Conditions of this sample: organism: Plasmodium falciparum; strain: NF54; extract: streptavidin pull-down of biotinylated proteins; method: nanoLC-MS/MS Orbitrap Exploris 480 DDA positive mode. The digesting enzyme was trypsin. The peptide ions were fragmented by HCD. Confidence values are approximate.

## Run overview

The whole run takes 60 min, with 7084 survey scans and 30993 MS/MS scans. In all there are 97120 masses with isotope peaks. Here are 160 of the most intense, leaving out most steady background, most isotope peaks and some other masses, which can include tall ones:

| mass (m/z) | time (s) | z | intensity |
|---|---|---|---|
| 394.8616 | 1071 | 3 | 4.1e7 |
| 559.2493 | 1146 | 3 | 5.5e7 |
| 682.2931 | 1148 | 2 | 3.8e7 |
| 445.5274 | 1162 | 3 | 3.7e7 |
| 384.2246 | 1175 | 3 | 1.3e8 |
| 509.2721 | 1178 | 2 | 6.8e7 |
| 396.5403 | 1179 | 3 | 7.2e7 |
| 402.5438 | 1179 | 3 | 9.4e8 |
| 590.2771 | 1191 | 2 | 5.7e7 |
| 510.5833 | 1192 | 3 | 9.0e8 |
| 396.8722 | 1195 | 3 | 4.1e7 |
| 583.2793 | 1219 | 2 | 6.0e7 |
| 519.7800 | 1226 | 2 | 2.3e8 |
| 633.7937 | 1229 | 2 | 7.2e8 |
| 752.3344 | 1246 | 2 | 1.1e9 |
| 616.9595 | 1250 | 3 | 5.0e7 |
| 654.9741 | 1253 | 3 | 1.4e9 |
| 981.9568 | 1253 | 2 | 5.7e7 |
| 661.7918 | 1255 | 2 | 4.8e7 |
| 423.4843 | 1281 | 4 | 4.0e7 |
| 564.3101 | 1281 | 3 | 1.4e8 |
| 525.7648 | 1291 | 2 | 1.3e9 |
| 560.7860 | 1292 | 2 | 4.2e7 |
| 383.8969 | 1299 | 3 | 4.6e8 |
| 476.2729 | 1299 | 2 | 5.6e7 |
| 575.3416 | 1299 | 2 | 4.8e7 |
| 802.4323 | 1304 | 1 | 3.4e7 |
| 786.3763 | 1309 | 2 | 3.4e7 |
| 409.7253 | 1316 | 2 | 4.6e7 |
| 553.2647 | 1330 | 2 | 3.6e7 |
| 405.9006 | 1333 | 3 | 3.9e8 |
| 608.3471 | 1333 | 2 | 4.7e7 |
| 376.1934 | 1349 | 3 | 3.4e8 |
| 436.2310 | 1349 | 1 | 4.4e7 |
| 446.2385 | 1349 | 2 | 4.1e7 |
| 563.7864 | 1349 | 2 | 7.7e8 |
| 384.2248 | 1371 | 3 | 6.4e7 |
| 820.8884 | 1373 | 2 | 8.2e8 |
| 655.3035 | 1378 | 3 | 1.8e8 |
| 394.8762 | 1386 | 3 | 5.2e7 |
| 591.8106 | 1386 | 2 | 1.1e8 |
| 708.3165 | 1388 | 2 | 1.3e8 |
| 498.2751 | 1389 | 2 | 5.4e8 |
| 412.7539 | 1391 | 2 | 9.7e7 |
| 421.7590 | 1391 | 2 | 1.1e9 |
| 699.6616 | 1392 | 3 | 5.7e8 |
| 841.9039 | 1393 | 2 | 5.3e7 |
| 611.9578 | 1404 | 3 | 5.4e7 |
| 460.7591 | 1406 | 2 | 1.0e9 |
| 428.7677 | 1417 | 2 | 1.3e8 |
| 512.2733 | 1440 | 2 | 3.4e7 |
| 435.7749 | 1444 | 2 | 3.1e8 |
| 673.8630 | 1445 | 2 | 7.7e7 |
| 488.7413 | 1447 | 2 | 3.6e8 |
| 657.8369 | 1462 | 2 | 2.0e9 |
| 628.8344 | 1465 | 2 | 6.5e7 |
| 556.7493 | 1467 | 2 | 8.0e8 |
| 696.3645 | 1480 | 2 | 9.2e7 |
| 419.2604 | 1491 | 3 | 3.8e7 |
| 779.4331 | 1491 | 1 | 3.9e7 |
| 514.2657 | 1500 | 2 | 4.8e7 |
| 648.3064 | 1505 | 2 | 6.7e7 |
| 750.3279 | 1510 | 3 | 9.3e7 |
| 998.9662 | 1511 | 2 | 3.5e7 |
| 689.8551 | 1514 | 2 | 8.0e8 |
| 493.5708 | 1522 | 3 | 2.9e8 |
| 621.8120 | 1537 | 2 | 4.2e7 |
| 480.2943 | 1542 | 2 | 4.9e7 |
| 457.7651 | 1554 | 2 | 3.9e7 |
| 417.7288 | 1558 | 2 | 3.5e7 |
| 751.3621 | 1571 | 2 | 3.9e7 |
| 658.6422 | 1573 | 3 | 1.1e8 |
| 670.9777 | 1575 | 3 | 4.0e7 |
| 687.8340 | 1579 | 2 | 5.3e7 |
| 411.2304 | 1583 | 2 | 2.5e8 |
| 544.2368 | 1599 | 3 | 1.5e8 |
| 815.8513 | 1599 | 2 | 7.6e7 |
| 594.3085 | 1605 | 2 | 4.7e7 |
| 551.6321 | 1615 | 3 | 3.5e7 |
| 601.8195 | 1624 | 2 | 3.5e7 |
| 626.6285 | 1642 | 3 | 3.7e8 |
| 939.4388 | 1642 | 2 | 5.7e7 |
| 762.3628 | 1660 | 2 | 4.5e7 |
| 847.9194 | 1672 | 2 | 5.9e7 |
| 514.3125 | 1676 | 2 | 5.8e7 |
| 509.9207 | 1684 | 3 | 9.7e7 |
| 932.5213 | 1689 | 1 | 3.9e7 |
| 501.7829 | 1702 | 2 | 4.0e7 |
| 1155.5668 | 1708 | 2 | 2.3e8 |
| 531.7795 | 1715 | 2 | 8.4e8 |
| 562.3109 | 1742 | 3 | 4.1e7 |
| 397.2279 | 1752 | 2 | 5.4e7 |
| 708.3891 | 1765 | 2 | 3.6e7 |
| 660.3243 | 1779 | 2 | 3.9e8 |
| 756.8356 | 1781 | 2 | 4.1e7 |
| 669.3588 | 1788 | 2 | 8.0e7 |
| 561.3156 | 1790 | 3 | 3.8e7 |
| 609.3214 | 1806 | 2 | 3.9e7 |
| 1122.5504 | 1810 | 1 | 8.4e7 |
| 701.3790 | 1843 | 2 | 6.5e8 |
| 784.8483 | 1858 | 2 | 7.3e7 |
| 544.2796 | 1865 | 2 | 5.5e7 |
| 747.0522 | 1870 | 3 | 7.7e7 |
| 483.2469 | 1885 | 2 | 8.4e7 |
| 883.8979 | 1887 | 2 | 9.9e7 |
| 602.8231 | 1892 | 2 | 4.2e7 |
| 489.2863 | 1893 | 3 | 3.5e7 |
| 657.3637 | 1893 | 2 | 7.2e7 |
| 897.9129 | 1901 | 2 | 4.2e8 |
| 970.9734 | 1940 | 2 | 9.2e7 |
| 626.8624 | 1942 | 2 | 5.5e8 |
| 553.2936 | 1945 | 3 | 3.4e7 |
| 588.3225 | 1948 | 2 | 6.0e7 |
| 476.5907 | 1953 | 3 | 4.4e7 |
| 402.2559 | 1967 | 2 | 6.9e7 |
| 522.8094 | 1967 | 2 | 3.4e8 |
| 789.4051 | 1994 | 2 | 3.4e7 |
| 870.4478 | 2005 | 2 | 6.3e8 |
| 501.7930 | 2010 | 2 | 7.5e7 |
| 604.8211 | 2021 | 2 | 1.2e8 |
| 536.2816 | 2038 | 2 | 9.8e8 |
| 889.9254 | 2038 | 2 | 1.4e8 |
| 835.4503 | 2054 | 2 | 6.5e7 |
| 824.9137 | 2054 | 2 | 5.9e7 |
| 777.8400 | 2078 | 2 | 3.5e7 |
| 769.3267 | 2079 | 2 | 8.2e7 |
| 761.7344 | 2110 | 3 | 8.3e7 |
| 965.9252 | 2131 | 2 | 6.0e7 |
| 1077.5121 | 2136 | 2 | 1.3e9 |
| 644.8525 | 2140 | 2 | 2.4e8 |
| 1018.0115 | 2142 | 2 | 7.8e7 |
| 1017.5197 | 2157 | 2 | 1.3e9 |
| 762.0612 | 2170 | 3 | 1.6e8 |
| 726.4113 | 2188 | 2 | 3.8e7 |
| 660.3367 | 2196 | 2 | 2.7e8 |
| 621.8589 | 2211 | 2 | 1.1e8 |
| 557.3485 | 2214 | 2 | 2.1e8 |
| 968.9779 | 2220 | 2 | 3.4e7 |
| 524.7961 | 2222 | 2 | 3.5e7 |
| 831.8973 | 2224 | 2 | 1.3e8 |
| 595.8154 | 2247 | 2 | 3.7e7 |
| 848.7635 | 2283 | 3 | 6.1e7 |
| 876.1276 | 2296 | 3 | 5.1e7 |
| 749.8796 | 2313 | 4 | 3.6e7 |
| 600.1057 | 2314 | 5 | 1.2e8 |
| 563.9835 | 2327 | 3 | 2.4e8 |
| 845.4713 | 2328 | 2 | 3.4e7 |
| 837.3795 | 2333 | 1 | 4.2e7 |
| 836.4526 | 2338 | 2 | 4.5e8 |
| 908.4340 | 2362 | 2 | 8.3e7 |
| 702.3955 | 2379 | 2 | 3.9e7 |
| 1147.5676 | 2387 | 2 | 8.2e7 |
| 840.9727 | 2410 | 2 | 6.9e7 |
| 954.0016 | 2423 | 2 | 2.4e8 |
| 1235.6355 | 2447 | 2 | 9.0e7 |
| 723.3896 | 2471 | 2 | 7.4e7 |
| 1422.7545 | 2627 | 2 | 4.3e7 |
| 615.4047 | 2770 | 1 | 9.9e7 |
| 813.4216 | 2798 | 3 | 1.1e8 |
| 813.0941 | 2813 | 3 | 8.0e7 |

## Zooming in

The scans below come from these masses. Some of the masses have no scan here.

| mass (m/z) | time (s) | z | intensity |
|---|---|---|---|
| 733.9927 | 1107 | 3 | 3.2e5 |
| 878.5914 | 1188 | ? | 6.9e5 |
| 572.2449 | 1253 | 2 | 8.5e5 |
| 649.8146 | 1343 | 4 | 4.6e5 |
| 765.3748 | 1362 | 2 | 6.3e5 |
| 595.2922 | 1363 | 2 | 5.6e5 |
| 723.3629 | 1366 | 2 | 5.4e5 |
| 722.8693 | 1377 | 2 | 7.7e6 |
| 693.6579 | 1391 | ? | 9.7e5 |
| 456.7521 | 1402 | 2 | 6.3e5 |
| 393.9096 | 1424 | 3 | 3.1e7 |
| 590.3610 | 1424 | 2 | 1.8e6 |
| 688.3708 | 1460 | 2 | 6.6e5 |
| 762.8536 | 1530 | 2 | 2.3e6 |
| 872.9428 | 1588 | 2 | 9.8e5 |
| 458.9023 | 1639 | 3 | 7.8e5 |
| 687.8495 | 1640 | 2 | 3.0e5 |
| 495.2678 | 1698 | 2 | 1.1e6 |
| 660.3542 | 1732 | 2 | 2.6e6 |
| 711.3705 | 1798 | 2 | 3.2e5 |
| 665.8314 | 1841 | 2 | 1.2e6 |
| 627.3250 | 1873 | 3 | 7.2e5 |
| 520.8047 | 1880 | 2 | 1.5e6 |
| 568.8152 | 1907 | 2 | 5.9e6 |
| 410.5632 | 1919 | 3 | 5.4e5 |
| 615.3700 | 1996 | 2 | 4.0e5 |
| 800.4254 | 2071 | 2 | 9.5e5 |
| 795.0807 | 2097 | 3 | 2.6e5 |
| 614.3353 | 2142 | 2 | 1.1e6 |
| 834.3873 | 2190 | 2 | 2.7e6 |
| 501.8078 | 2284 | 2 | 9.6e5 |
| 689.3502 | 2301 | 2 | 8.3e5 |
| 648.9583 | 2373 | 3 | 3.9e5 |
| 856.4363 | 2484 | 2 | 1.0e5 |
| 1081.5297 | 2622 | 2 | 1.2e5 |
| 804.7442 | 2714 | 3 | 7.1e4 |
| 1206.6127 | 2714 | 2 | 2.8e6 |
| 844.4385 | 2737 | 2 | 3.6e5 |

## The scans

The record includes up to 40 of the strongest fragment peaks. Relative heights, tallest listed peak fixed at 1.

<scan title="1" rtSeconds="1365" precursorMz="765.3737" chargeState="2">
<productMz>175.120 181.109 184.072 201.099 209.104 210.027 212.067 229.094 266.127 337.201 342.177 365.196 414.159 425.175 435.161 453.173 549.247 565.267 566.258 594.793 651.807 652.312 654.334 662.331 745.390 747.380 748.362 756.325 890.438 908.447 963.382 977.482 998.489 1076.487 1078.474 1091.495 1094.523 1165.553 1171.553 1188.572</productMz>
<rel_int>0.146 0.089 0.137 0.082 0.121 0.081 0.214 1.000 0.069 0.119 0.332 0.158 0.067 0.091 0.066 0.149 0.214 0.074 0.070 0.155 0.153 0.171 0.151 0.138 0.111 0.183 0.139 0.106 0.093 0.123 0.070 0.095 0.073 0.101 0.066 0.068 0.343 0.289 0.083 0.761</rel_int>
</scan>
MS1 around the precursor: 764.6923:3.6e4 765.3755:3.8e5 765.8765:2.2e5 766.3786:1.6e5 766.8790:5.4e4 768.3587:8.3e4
Interpretation: NNLPNSDIIC[+57.0215]NQK, confident
Matched peaks:
b2	229.094
y10	1188.572
b3	342.177
b2-NH3	212.067
y4	549.247
y10 2+	594.793
y5	662.331
y8	977.482
y7	890.438
y10-NH3	1171.553
a2	201.099

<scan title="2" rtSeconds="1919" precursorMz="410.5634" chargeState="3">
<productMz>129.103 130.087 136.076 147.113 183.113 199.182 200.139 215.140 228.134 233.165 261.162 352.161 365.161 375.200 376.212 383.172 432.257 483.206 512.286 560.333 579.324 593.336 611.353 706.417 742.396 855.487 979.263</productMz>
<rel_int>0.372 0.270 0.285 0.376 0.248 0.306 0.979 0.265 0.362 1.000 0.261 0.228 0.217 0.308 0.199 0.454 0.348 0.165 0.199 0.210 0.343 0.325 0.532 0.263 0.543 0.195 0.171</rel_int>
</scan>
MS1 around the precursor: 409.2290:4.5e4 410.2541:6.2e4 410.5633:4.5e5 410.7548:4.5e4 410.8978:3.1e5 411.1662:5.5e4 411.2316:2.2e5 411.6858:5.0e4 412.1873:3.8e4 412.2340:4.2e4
Interpretation: FINLMVDHLK, confident
Matched peaks:
a2	233.165
internal IN-CO	200.139
y6	742.396
y5	611.353
y1	147.113
y1-H2O	129.103
internal IN	228.134
y5-H2O	593.336
b3	375.200
y1-NH3	130.087
b2	261.162
internal VDH	352.161
y4	512.286
y7	855.487
internal MVDH	483.206

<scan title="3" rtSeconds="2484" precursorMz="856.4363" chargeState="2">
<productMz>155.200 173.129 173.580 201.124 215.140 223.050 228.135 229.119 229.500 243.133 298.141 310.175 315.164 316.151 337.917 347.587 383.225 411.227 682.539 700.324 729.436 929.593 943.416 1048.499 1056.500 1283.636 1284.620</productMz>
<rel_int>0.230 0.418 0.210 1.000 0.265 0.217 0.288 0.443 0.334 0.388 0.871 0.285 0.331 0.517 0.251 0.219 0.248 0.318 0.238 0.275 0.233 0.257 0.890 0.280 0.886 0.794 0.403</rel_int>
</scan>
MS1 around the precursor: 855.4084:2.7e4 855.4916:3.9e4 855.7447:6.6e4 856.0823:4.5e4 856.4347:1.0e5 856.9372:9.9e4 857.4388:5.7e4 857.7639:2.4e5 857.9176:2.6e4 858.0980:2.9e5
Interpretation: DLSINLLNEFNEYK, confident
Matched peaks:
a2	201.124
y7	943.416
y8	1056.500
b3-H2O	298.141
y10	1283.636
b3	316.151
b2	229.119
internal SIN	315.164
b4-H2O	411.227
internal IN	228.135
y2	310.175
y5	700.324

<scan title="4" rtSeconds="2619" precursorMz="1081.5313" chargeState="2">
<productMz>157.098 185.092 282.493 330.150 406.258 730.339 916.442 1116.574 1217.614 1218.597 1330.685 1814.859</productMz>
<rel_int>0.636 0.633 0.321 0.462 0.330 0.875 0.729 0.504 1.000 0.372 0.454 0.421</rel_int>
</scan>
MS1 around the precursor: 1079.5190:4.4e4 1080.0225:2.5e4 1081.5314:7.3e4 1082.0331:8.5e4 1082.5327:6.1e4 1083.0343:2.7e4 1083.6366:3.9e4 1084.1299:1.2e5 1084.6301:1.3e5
Interpretation: SPYPSNWLTSLSVSAYFDK, fairly confident
Matched peaks:
y11	1217.614
y6	730.339
y8	916.442
a2	157.098
b2	185.092
y10	1116.574
b3-H2O	330.150
y12	1330.685

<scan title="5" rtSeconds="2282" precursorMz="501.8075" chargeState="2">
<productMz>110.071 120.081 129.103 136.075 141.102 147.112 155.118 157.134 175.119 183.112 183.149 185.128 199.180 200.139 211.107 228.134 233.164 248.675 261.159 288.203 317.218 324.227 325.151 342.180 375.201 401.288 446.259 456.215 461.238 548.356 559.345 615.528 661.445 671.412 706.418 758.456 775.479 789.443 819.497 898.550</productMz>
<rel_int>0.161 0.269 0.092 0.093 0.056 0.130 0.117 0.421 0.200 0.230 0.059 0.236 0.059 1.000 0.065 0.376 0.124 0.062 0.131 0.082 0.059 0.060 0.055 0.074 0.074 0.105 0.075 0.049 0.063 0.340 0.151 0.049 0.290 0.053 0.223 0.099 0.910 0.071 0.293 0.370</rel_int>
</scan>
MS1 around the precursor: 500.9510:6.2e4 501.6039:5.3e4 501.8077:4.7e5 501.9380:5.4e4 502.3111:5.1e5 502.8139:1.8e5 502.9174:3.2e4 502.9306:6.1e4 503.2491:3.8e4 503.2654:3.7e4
Interpretation: NLNLFIIR, fairly confident
Matched peaks:
a2	200.139
y6	775.479
b2	228.134
y4	548.356
y5	661.445
imm(F)	120.081
y1	175.119
internal LF	261.159
internal LF-CO	233.164
y3	401.288
y6-NH3	758.456
y2	288.203
internal NLF	375.201
b3	342.180
b2-NH3	211.107
b3-NH3	325.151

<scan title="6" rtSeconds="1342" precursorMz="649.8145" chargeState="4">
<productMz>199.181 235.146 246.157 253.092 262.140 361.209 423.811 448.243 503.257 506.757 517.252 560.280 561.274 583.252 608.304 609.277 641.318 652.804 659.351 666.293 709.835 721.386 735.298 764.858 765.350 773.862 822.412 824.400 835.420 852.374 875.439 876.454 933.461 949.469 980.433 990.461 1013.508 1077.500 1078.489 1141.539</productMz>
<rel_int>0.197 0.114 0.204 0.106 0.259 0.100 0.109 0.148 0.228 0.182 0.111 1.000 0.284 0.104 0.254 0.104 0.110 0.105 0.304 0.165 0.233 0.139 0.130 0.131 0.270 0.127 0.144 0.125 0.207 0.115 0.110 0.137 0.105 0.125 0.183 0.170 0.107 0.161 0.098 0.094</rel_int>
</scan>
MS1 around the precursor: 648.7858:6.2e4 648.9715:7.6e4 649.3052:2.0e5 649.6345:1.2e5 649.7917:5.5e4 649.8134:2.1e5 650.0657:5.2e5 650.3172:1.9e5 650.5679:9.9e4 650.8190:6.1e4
Interpretation: IIHDELNNTQNYEHAQDISVDK, confident
Matched peaks:
y13-NH3 2+	765.350
y2	262.140
b5	608.304
y12 2+	709.835
b7	835.420
a2	199.181
y9 2+	506.757
y4	448.243
b6	721.386
y13-H2O 2+	764.858
y13 2+	773.862
b8	949.469
y14 2+	824.400
b9-NH3 2+	517.252
y8	875.439
internal HD	253.092
y11 2+	652.804
y3	361.209
y10	1141.539

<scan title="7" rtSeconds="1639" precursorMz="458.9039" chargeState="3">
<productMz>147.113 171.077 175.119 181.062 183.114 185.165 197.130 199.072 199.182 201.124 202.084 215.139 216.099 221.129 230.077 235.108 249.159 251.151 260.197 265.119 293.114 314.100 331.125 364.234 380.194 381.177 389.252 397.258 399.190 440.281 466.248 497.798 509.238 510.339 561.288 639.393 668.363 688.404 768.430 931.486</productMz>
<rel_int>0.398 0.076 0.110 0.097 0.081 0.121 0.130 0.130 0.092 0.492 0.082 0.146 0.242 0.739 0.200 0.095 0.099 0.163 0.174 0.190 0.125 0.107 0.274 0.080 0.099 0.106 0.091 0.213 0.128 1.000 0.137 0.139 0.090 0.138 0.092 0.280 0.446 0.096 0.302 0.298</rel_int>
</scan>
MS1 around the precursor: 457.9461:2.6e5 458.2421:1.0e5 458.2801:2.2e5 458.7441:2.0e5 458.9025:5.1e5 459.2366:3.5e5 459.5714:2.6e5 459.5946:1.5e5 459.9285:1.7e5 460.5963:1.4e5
Interpretation: TNDIYEEIHLK, confident
Matched peaks:
y1	147.113
y6	768.430
y7	931.486
y5	639.393
b3	331.125
b2	216.099
y3	397.258
y2	260.197
y4	510.339
y7 2+	466.248
b2-NH3	199.072
b3-NH3	314.100
internal EIH	380.194
internal EEIH	509.238
internal IHL	364.234

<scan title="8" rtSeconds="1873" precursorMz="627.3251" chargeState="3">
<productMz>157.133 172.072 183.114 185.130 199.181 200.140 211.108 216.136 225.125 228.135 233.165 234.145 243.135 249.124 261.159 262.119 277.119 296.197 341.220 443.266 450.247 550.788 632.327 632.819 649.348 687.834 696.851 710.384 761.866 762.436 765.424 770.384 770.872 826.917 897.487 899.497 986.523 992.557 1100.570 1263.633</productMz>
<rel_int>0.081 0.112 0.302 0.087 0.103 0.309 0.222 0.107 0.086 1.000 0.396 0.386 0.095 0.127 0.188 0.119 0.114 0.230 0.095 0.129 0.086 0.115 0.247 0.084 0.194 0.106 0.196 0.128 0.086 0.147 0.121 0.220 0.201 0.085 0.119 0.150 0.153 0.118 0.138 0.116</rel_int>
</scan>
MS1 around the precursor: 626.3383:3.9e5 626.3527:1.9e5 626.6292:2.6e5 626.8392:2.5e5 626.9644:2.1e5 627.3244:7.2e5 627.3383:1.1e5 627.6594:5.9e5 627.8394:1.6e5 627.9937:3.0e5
Interpretation: LNLFEYNSHLNTSISK, confident
Matched peaks:
b2	228.135
internal LF-CO	233.165
y2	234.145
a2	200.140
y11 2+	632.327
b2-NH3	211.108
y13 2+	770.384
y6	649.348
internal LF	261.159
y9	986.523
y8	899.497
y7	762.436
y10	1100.570
internal FE-CO	249.124
y11	1263.633
y10 2+	550.788
internal FE	277.119
y2-H2O	216.136
y12-H2O 2+	687.834
b3	341.220
y13-NH3 2+	761.866
y8 2+	450.247
y14 2+	826.917

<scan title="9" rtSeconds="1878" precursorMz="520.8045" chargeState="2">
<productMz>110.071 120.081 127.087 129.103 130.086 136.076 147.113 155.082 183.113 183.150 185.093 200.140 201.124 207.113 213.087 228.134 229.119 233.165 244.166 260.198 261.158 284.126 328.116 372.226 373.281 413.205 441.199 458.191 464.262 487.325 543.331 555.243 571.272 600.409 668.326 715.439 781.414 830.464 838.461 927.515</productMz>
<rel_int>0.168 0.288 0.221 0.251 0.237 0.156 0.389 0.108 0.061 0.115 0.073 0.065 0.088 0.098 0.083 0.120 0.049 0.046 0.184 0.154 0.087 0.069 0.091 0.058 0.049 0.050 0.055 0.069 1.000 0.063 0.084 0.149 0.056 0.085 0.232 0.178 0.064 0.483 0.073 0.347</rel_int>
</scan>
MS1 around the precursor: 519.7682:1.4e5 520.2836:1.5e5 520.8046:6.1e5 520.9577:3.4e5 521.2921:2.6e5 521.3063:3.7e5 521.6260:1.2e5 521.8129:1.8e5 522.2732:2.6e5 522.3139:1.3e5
Interpretation: LPDDINILK, confident
Matched peaks:
y8 2+	464.262
y7	830.464
y1	147.113
y8	927.515
y1-H2O	129.103
y1-NH3	130.086
b6	668.326
y4 2+	244.166
y6	715.439
y2	260.198
internal PDDIN	555.243
internal IN	228.134
a2	183.150
internal PDD	328.116
internal DI-CO	201.124
y5	600.409
internal PD	213.087
internal PD-CO	185.093
internal DDIN	458.191
internal IN-CO	200.140
b7	781.414
y4	487.325
b4	441.199
a4	413.205
y3	373.281
internal DI	229.119

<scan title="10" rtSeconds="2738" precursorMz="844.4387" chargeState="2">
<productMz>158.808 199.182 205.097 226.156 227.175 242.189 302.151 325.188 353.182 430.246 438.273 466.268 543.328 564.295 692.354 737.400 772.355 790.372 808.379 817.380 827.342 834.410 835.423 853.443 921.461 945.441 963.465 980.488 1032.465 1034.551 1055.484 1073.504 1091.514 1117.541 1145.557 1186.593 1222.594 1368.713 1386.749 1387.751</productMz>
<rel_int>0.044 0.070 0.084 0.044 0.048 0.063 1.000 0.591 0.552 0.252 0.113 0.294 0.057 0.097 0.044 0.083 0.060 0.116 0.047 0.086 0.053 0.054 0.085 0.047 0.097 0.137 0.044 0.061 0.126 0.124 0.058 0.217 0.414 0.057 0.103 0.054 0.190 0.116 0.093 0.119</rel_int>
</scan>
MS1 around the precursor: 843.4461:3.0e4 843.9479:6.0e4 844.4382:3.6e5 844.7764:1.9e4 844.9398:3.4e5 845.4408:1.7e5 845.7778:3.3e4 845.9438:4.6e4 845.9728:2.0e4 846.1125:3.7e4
Interpretation: unidentified

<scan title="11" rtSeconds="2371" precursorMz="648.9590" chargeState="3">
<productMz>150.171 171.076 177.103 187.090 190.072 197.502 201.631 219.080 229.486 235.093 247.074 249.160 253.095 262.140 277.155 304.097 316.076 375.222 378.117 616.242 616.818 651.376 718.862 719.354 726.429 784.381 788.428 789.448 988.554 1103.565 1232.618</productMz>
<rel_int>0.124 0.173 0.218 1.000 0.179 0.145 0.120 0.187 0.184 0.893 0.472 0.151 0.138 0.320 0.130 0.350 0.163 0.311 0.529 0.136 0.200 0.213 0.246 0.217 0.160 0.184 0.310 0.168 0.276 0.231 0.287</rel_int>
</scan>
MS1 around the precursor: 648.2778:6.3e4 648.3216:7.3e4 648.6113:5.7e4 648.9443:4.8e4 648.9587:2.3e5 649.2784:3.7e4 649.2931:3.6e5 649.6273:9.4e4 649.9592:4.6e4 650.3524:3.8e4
Interpretation: MMDMGFEDTVHYILDK, confident
Matched peaks:
a2	235.093
b3	378.117
internal MD	247.074
internal DMG	304.097
y2	262.140
y3	375.222
y6	788.428
y10	1232.618
y8	988.554
y12 2+	718.862
y9	1103.565
y5	651.376
y10 2+	616.818
internal MD-CO	219.080
y13 2+	784.381
internal YI-CO	249.160
internal YI	277.155

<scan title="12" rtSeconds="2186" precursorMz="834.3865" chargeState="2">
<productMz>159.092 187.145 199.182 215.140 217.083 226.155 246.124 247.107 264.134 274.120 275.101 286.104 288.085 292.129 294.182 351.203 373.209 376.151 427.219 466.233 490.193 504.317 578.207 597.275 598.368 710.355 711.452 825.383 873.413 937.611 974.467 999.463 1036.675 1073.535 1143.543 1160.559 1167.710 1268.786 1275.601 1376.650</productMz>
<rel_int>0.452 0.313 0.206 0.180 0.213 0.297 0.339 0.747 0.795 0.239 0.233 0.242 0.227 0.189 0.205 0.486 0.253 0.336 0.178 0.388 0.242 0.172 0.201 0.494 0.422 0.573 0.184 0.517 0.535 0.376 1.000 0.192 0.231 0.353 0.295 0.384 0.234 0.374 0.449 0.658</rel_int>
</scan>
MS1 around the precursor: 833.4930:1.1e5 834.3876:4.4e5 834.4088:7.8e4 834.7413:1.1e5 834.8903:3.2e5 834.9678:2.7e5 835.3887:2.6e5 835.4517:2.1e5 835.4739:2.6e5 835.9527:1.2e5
Interpretation: QYTDSVTYLMDGFK, confident
Matched peaks:
y8	974.467
a2	264.134
y12	1376.650
y6	710.355
y7	873.413
parent-H2O 2+	825.383
y5	597.275
y3	351.203
y11	1275.601
y4	466.233
y10	1160.559
y9	1073.535
b3-NH3	376.151
y10-NH3	1143.543
b4-H2O	490.193
b2-H2O	274.120
b2-NH3	275.101
internal TD	217.083
y2	294.182
b5-NH3	578.207
b2	292.129
Probable second peptide in the scan: GDDITMVLILPKPEK/2 at m/z 834.97, with b3 288.085, y3 373.209, y8 937.611, y9 1036.675

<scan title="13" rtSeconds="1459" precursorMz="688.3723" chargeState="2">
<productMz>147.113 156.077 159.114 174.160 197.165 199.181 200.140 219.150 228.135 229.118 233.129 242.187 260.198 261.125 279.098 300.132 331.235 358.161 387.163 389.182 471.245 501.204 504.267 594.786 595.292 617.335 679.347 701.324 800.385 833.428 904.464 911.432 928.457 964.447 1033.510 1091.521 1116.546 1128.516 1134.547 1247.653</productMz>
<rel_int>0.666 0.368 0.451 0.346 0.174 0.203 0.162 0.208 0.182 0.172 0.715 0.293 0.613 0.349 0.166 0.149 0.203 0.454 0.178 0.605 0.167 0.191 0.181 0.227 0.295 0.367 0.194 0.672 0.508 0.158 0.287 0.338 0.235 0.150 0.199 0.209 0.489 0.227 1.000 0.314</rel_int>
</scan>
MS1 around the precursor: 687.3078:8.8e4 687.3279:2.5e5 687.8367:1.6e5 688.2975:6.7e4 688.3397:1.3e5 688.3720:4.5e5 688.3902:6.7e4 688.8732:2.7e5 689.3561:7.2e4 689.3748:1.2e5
Interpretation: KLTEADTLEDLK, confident
Matched peaks:
y10	1134.547
y1	147.113
y2	260.198
b10	1116.546
internal LED	358.161
y11	1247.653
b2	242.187
y8	904.464
y9	1033.510
y4	504.267
internal LEDL	471.245
y7	833.428

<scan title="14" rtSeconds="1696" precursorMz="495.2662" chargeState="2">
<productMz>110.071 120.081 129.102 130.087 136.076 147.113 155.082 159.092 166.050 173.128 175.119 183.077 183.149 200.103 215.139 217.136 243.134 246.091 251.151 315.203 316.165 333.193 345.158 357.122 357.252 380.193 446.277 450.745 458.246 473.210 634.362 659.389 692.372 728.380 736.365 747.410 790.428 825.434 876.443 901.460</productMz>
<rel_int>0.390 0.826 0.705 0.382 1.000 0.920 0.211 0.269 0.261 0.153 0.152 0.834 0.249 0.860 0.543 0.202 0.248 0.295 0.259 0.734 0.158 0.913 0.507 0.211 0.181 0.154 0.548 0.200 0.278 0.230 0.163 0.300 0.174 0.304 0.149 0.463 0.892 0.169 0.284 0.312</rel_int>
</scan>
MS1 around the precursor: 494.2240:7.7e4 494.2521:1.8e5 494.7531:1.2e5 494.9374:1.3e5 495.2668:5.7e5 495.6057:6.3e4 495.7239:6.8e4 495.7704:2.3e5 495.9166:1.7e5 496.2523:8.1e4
Interpretation: AQMNVLWK, confident
Matched peaks:
y1	147.113
y2	333.193
y6	790.428
b2	200.103
b2-NH3	183.077
y1-H2O	129.102
y3	446.277
internal MNV	345.158
y1-NH3	130.087
y7-NH3	901.460
y5	659.389
internal MNVL	458.246
imm(W)	159.092
y2-NH3	316.165

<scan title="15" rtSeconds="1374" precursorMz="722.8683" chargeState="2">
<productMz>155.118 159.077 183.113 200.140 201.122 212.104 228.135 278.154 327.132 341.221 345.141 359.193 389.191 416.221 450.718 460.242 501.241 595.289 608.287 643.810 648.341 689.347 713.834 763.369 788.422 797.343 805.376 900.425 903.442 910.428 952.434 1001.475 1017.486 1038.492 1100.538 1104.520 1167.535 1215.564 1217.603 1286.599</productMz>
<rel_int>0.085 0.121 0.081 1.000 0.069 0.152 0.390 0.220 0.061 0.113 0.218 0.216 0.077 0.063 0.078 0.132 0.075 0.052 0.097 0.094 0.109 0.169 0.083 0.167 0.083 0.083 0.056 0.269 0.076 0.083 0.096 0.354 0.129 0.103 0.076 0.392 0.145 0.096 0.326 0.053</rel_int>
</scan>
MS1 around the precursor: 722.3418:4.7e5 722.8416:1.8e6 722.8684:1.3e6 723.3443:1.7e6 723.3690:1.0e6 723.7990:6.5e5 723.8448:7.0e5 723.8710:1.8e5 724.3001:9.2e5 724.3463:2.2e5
Interpretation: NILSNDVTQTPDK, confident
Matched peaks:
a2	200.140
y10	1104.520
b2	228.135
y11	1217.603
y3	359.193
y6	689.347
y4	460.242
y9	1017.486
b3	341.221
y7	788.422
internal LS-H2O	183.113
y8	903.442
internal LS	201.122
Probable second peptide in the scan: GTADVTHDLQEMK/2 at m/z 722.84, with b2 159.077, y2 278.154, b4 345.141, y5 648.341, y6 763.369, b8 797.343, y7 900.425, b9 910.428, y8 1001.475, b10 1038.492, y9 1100.538, b11 1167.535, y10 1215.564, y11 1286.599

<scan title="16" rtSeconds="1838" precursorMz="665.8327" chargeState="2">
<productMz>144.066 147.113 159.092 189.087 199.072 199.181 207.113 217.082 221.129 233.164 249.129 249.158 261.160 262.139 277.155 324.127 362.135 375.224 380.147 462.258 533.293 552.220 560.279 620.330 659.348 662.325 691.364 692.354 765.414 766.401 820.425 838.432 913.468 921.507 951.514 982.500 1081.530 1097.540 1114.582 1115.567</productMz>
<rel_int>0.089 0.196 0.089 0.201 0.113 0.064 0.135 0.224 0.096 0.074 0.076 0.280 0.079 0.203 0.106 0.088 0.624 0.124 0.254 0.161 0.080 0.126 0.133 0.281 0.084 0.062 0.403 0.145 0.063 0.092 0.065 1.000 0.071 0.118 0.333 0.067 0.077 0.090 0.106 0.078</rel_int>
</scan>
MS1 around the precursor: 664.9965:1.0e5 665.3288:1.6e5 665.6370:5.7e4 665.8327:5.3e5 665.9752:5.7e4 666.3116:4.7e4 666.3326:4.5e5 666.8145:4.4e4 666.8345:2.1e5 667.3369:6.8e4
Interpretation: DTYIFASASLDK, confident
Matched peaks:
y8	838.432
b3-H2O	362.135
y7	691.364
y9	951.514
y6	620.330
internal YI-CO	249.158
b3	380.147
b2	217.082
y2	262.139
a2	189.087
y1	147.113
y4	462.258
y3	375.224
b2-H2O	199.072
y10	1114.582
internal YI	277.155
y10-NH3	1097.540
y5	533.293
internal IF	261.160
internal IF-CO	233.164
y8-H2O	820.425

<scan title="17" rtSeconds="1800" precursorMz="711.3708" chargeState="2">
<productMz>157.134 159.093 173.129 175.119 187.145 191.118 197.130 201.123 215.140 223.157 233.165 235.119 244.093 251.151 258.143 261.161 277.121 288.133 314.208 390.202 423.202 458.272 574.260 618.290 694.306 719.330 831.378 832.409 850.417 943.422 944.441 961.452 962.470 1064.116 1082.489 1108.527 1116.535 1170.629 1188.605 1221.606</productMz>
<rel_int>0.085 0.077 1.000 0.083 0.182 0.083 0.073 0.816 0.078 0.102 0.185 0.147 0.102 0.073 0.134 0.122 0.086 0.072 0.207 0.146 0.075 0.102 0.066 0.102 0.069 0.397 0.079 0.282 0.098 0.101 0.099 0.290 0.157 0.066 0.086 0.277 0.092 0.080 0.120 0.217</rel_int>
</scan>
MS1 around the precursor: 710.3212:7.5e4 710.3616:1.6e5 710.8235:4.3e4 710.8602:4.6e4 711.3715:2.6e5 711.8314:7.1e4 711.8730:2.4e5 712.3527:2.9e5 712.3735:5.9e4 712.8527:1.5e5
Interpretation: TVLFEITNNDQK, confident
Matched peaks:
a2	173.129
b2	201.123
y6	719.330
y8	961.452
y7	832.409
y9	1108.527
y10	1221.606
b3	314.208
internal LF-CO	233.165
internal IT-CO	187.145
y3	390.202
y2-NH3	258.143
internal LF	261.161
internal DQ	244.093
y5	618.290
y8-NH3	944.441
internal FE	277.121
internal IT	215.140
internal IT-H2O	197.130

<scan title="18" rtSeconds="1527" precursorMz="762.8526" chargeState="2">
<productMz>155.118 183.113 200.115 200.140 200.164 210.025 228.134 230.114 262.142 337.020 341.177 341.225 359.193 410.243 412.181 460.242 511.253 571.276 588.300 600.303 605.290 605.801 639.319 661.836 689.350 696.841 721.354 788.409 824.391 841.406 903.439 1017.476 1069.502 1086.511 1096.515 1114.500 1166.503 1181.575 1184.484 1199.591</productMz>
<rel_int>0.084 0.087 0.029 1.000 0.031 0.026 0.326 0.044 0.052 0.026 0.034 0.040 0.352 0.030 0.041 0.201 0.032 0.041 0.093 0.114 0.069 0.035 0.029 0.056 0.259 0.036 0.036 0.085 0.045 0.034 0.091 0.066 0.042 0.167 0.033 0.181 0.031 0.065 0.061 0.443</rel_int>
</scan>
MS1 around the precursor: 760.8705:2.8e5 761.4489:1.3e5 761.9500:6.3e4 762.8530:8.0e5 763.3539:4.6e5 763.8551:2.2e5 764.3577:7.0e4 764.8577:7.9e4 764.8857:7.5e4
Compared with scan 15, the neutral mass is about 79.97 Da heavier. The peaks in common include scan 15's b2, b3, y3, y4, y6, y7, y8 and y9. Shifted by that mass: that scan's y10 to 1184.484.
Interpretation: NILS[+79.9663]NDVTQTPDK, confident
Matched peaks:
a2	200.140
y11-H3PO4	1199.591
y3	359.193
b2	228.134
y6	689.350
y4	460.242
y10-H3PO4	1086.511
y11-H3PO4 2+	600.303
y5	588.300
y8	903.439
y7	788.409
y9	1017.476
y10	1184.484
y2	262.142
internal TQ	230.114
y5-NH3	571.276
b3	341.225
y3-H2O	341.177
b10	1166.503
b4-H3PO4	410.243
b6-H3PO4	639.319

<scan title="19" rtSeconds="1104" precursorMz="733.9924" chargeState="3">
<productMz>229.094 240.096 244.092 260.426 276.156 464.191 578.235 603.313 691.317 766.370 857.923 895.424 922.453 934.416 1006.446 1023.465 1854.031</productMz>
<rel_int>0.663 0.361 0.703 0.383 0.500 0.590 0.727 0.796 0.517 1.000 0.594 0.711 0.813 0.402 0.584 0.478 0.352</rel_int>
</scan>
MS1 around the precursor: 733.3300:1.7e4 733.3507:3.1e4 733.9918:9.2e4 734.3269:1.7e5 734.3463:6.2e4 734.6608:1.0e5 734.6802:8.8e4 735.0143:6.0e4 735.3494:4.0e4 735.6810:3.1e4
Interpretation: YYHNINEDQQEYNNVEK, confident
Matched peaks:
y6	766.370
y5	603.313
b4	578.235
y7	895.424
internal NE	244.092
internal NN	229.094
b3	464.191
y8-NH3	1006.446
b5	691.317
y2	276.156
y8	1023.465
b7	934.416

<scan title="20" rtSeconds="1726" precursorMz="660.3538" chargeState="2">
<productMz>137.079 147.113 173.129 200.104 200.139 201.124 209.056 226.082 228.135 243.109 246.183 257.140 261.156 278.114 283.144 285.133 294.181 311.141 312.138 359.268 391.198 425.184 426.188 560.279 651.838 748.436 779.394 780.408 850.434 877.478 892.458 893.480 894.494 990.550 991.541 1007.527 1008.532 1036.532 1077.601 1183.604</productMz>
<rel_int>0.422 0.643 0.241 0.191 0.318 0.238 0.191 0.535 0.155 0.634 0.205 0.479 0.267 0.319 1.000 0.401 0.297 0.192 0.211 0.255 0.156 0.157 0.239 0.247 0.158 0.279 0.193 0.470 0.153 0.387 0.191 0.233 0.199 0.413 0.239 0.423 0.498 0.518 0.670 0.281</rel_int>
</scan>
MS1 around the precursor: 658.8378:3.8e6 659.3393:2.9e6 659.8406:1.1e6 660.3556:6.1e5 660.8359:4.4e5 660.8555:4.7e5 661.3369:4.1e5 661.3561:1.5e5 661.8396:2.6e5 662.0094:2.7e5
Interpretation: NQSLENFQIVK, confident
Matched peaks:
y9	1077.601
y1	147.113
b2	243.109
b2-NH3	226.082
y8	990.550
y7	877.478
y6	748.436
y3	359.268
y2	246.183
parent-NH3 2+	651.838

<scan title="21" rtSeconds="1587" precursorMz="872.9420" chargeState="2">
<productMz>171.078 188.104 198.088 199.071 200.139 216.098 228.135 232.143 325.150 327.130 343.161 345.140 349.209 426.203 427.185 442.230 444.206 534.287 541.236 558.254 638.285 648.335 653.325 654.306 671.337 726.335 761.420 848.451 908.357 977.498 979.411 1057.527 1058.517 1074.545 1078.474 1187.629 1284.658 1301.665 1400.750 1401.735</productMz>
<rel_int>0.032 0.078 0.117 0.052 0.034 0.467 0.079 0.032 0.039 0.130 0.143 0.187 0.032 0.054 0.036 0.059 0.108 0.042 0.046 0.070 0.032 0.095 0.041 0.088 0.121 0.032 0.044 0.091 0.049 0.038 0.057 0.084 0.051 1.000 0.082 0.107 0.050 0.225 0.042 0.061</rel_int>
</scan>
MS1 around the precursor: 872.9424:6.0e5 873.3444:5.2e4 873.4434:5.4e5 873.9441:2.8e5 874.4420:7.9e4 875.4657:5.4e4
Interpretation: NTEVNLPESLNNATTK, confident
Matched peaks:
y10	1074.545
b2	216.098
y12	1301.665
b3	345.140
internal EVN	343.161
b3-H2O	327.130
b6	671.337
b2-H2O	198.088
b4	444.206
y11	1187.629
y6	648.335
y8	848.451
b6-NH3	654.306
y10-NH3	1057.527
internal NL	228.135
a2	188.104
b5	558.254
b4-H2O	426.203
b2-NH3	199.071
y12-NH3	1284.658
b5-NH3	541.236
y7	761.420
y13	1400.750
y5	534.287
b6-H2O	653.325
internal EVN-H2O	325.150
y9	977.498
b4-NH3	427.185
internal NL-CO	200.139
y3	349.209

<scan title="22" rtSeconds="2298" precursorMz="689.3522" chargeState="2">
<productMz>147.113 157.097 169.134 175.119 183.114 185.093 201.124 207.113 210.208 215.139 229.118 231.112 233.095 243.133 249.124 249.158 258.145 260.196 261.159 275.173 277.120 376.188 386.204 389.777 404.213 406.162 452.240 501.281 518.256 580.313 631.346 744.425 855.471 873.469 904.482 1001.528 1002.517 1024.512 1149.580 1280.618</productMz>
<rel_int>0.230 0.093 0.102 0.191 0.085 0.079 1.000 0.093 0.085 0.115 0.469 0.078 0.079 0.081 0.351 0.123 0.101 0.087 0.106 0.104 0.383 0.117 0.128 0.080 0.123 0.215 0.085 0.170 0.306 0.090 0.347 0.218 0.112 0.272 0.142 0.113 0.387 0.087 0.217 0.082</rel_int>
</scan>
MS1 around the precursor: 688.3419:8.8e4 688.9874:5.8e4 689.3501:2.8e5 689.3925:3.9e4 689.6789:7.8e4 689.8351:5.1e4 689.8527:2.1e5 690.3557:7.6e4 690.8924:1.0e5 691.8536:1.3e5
Interpretation: DLFEEILNEQK, confident
Matched peaks:
a2	201.124
b2	229.118
y8	1002.517
internal FE	277.120
internal FE-CO	249.124
y5	631.346
y4	518.256
y7	873.469
y1	147.113
y6	744.425
y9	1149.580
internal FEE	406.162
y3-H2O	386.204
y3	404.213
b3	376.188
internal EI-CO	215.139
y7-H2O	855.471
internal LF	261.159
y2	275.173
y2-NH3	258.145
internal EI	243.133

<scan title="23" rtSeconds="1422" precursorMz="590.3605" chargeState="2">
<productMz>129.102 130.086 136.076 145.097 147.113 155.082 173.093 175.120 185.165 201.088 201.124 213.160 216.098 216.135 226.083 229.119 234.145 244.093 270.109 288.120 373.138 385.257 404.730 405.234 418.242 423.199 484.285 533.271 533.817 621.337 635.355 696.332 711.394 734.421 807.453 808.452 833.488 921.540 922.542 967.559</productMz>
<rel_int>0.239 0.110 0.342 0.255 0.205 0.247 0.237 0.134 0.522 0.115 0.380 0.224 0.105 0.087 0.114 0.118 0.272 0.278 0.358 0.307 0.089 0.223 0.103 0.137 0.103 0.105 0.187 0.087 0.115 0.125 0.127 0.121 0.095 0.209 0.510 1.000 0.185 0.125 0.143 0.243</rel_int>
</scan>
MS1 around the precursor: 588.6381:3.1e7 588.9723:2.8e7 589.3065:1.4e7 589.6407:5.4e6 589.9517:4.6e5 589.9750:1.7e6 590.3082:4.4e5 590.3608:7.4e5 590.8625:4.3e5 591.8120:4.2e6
Interpretation: LVADHVVVISK, confident
Matched peaks:
a2	185.165
y2	234.145
y9	967.559
y1-H2O	129.102
b2	213.160
b7	734.421
y1	147.113
y9 2+	484.285
b8	833.488
b6	635.355
y10 2+	533.817
y1-NH3	130.086
internal VADH	423.199
y2-H2O	216.135

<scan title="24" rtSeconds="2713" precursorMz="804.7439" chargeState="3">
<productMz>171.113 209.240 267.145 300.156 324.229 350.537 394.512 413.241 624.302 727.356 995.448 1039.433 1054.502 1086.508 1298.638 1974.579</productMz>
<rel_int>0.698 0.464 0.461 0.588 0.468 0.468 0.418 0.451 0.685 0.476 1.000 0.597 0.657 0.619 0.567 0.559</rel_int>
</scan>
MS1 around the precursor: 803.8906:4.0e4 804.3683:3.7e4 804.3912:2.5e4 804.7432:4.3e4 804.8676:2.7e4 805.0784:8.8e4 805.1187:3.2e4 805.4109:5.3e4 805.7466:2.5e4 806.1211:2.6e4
Interpretation: GLEILAFPTSQFLNQEFDNTK, fairly confident
Matched peaks:
y8	995.448
b2	171.113
y5	624.302
b3	300.156
b4	413.241

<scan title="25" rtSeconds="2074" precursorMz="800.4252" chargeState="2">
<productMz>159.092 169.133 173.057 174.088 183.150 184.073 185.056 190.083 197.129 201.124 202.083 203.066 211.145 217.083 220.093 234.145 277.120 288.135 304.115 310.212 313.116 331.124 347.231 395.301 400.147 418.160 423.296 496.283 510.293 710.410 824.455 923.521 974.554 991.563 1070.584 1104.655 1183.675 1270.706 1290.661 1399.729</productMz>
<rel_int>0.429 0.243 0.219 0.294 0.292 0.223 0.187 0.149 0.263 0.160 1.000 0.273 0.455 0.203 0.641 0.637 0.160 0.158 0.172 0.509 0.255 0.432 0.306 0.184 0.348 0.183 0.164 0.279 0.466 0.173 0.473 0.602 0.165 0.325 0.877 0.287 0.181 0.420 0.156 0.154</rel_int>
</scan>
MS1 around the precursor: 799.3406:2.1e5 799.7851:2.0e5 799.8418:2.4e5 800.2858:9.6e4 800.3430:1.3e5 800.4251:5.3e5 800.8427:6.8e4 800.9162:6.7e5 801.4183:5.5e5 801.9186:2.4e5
Interpretation: LPVLVTSHGSIFESN, fairly confident
Matched peaks:
y2-H2O	202.083
y2	220.093
b3	310.212
b2	211.145
y3-H2O	331.124
b10	991.563
a2	183.150
b11	1104.655
b10 2+	496.283
y2-NH3	203.066
a4	395.301
b4	423.296

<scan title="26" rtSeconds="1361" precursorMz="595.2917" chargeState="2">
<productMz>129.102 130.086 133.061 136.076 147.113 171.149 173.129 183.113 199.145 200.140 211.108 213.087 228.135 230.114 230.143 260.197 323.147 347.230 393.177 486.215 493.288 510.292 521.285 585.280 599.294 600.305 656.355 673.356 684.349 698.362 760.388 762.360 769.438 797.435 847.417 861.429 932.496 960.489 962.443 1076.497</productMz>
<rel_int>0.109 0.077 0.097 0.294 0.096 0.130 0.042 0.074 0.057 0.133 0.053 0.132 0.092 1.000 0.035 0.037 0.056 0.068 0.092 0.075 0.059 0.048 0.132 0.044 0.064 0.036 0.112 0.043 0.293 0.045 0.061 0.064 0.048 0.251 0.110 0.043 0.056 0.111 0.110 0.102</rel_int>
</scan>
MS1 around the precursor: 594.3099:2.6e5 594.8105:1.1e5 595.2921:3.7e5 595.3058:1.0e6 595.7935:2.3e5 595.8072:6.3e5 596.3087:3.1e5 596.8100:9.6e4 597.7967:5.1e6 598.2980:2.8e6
Interpretation: LNDSSYYSLK, confident
Matched peaks:
imm(Y)	136.076
a2	200.140
y8	962.443
y7	847.417
y1-H2O	129.102
y9	1076.497
y1	147.113
b2	228.135
y1-NH3	130.086
y3	347.230
y6	760.388
b2-NH3	211.108
y4	510.292
y5	673.356
y2	260.197

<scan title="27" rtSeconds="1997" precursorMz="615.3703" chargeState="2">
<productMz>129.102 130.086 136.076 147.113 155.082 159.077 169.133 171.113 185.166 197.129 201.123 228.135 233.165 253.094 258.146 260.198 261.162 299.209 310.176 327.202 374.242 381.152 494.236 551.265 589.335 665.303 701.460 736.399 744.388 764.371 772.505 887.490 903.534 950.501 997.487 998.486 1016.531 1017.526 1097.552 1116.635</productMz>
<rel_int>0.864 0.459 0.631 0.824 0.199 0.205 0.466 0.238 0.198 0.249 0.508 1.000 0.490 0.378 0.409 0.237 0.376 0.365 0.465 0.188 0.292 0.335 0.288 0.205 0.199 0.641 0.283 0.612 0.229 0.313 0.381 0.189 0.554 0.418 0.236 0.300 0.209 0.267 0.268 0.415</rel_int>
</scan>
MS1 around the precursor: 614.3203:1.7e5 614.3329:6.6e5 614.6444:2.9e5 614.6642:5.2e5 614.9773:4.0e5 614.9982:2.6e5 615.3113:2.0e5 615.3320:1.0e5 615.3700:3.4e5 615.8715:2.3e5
Interpretation: IGGVMATLIVQK, confident
Matched peaks:
b3	228.135
y1-H2O	129.102
y1	147.113
y8	903.534
y1-NH3	130.086
y11	1116.635
y2-NH3	258.146
y7	772.505
a4	299.209
y3	374.242
y6	701.460
b2	171.113
b4	327.202

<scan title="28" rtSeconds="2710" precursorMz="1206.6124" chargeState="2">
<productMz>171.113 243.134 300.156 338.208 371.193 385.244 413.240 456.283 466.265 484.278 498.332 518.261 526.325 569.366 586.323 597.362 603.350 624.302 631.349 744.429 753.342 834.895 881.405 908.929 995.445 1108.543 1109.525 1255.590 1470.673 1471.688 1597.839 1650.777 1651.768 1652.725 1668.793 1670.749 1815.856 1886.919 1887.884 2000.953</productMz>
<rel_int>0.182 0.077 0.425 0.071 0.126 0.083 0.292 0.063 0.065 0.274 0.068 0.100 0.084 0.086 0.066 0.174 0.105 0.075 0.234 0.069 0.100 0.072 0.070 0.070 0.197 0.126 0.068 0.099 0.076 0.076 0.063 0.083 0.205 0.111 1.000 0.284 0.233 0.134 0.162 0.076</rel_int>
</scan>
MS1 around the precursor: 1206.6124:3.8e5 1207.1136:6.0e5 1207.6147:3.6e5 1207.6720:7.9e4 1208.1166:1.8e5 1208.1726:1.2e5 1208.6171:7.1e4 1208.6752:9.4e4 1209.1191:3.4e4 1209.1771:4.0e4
The same neutral mass as scan 24, in a different charge state and at about the same time. The peaks in common include scan 24's b2, b3, b4, y5 and y8.
Interpretation: GLEILAFPTSQFLNQEFDNTK, confident
Matched peaks:
y14	1668.793
b3	300.156
b4	413.240
y15	1815.856
y14-NH3	1651.768
y8	995.445
b2	171.113
b6	597.362
y16	1886.919
y9	1108.543
y6	753.342
y10	1255.590
a6	569.366
b5	526.325
y14-H2O	1650.777
a4	385.244
internal LE	243.134
y12 M+1	1471.688
y12	1470.673
y5	624.302
y14 2+	834.895
y7	881.405
b7	744.429
a5	498.332

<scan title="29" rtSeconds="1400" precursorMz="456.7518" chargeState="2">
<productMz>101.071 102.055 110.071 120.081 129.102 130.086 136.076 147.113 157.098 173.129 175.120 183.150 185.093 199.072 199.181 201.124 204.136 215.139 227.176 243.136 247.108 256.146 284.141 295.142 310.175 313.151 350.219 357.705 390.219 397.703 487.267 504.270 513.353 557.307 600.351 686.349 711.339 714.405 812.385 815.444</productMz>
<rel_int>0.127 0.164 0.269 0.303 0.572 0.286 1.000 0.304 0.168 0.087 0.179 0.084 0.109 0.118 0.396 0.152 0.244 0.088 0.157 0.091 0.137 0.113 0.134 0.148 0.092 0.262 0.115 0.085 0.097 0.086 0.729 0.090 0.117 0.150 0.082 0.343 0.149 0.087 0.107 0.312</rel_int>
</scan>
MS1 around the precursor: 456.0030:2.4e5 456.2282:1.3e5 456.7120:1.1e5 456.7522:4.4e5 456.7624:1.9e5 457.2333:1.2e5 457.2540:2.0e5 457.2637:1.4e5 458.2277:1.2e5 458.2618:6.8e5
Interpretation: unassigned

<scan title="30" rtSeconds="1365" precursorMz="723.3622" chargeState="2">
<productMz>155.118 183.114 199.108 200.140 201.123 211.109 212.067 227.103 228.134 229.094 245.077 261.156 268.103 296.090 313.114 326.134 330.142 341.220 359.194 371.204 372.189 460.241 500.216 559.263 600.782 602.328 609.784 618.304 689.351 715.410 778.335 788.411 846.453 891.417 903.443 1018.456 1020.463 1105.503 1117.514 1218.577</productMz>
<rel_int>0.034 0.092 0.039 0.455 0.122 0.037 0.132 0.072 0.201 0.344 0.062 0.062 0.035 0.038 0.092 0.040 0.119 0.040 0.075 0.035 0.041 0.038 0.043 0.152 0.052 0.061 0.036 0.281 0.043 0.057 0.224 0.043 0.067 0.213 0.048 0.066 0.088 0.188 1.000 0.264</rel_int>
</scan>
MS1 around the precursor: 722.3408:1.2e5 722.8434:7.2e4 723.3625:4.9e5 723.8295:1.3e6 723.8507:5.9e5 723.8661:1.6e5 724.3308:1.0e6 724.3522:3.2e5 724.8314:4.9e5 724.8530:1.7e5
Relative to scan 15, this peptide measures about 0.99 Da heavier. Recurring here: that scan's b2, b3, y3, y4, y6, y7 and y8. Moved by the same mass: scan 15's y9 to 1018.456, y10 to 1105.503, y11 to 1218.577.
Interpretation: NILSN[+0.9840]DVTQTPDK, confident
Matched peaks:
a2	200.140
y11	1218.577
b2	228.134
y10	1105.503
y3	359.194
y9	1018.456
y11-H2O 2+	600.782
y8	903.443
y6	689.351
y7	788.411
b3	341.220
y4	460.241
b2-NH3	211.109
y11 2+	609.784

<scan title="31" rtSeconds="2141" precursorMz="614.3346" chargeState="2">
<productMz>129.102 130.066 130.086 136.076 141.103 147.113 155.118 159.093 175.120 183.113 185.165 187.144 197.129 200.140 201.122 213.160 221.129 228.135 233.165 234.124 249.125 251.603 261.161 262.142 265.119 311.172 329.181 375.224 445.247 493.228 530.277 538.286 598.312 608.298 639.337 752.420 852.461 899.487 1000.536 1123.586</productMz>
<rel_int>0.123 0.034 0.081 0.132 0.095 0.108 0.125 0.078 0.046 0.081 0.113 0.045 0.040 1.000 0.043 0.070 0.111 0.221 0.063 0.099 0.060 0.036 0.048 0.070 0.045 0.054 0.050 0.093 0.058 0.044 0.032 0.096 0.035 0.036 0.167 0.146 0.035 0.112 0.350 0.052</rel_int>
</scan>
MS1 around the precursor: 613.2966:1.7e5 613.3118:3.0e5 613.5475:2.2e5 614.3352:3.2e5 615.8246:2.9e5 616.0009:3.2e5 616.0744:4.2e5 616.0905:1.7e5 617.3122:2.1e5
Interpretation: NITFITYLDK, confident
Matched peaks:
a2	200.140
y8	1000.536
b2	228.135
y5	639.337
y6	752.420
imm(Y)	136.076
y1-H2O	129.102
y7	899.487
internal TF-CO	221.129
y1	147.113
y4	538.286
y3	375.224
y1-NH3	130.086
y2	262.142
internal FI-CO	233.165
internal TF	249.125
b3-H2O	311.172
b3	329.181
internal FI	261.161
internal TY	265.119
internal TYLD	493.228

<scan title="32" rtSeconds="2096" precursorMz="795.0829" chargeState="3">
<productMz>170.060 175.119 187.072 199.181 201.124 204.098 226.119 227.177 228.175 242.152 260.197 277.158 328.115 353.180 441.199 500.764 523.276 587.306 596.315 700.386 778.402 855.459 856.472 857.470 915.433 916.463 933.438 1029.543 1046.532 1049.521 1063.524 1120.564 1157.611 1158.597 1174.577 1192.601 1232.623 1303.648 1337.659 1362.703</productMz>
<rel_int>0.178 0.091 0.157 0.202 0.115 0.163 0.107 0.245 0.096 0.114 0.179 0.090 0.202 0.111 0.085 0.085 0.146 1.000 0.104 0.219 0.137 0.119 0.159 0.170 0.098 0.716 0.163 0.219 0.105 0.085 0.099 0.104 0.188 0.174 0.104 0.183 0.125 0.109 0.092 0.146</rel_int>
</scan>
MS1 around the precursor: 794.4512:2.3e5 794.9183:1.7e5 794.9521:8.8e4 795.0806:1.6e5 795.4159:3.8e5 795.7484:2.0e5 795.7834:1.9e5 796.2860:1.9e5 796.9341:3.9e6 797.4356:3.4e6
Interpretation: QQLIAHN[+0.9840]GSIQYISEIPDDLK, fairly confident
Matched peaks:
y5	587.306
y8	916.463
internal LI	227.177
y9	1029.543
y6	700.386
internal PDD	328.115
internal LI-CO	199.181
y10	1192.601
y2	260.197
b9-NH3	933.438
b10-H2O 2+	523.276
internal SI	201.124
internal QL	242.152
b3-NH3	353.180
y11-NH3	1303.648
b10-NH3	1046.532
b11-NH3	1174.577
b11 2+	596.315
y16 2+	915.433
b12-NH3	1337.659
internal IPDD	441.199

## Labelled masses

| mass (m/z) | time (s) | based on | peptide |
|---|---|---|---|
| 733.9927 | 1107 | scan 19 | YYHNINEDQQEYNNVEK |
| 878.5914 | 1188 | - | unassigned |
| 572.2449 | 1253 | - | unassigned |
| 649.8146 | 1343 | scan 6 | IIHDELNNTQNYEHAQDISVDK |
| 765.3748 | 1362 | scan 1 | NNLPNSDIIC[+57.0215]NQK |
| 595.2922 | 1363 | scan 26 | LNDSSYYSLK |
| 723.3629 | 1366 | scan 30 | NILSN[+0.9840]DVTQTPDK |
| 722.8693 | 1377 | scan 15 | NILSNDVTQTPDK |
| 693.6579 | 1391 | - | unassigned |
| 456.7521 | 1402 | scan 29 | unassigned |
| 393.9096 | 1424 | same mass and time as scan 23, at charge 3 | LVADHVVVISK |
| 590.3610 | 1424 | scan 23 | LVADHVVVISK |
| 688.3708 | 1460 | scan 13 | KLTEADTLEDLK |
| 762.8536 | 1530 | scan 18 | NILS[+79.9663]NDVTQTPDK |
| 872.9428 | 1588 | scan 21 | NTEVNLPESLNNATTK |
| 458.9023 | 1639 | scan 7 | TNDIYEEIHLK |
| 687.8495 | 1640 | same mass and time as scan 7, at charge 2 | TNDIYEEIHLK |
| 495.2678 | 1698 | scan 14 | AQMNVLWK |
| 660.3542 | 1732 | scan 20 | NQSLENFQIVK |
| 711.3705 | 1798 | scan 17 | TVLFEITNNDQK |
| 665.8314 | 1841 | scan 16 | DTYIFASASLDK |
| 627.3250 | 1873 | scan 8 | LNLFEYNSHLNTSISK |
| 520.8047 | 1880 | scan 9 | LPDDINILK |
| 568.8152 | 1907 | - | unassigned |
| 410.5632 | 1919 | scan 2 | FINLMVDHLK |
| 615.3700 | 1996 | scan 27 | IGGVMATLIVQK |
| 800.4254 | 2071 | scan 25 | LPVLVTSHGSIFESN |
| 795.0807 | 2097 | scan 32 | QQLIAHN[+0.9840]GSIQYISEIPDDLK |
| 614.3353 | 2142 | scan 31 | NITFITYLDK |
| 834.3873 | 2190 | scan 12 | QYTDSVTYLMDGFK |
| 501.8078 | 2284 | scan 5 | NLNLFIIR |
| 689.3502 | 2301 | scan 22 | DLFEEILNEQK |
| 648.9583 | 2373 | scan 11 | MMDMGFEDTVHYILDK |
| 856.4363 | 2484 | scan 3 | DLSINLLNEFNEYK |
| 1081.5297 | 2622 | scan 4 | SPYPSNWLTSLSVSAYFDK |
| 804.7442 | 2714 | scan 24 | GLEILAFPTSQFLNQEFDNTK |
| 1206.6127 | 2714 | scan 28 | GLEILAFPTSQFLNQEFDNTK |
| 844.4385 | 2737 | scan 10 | unassigned |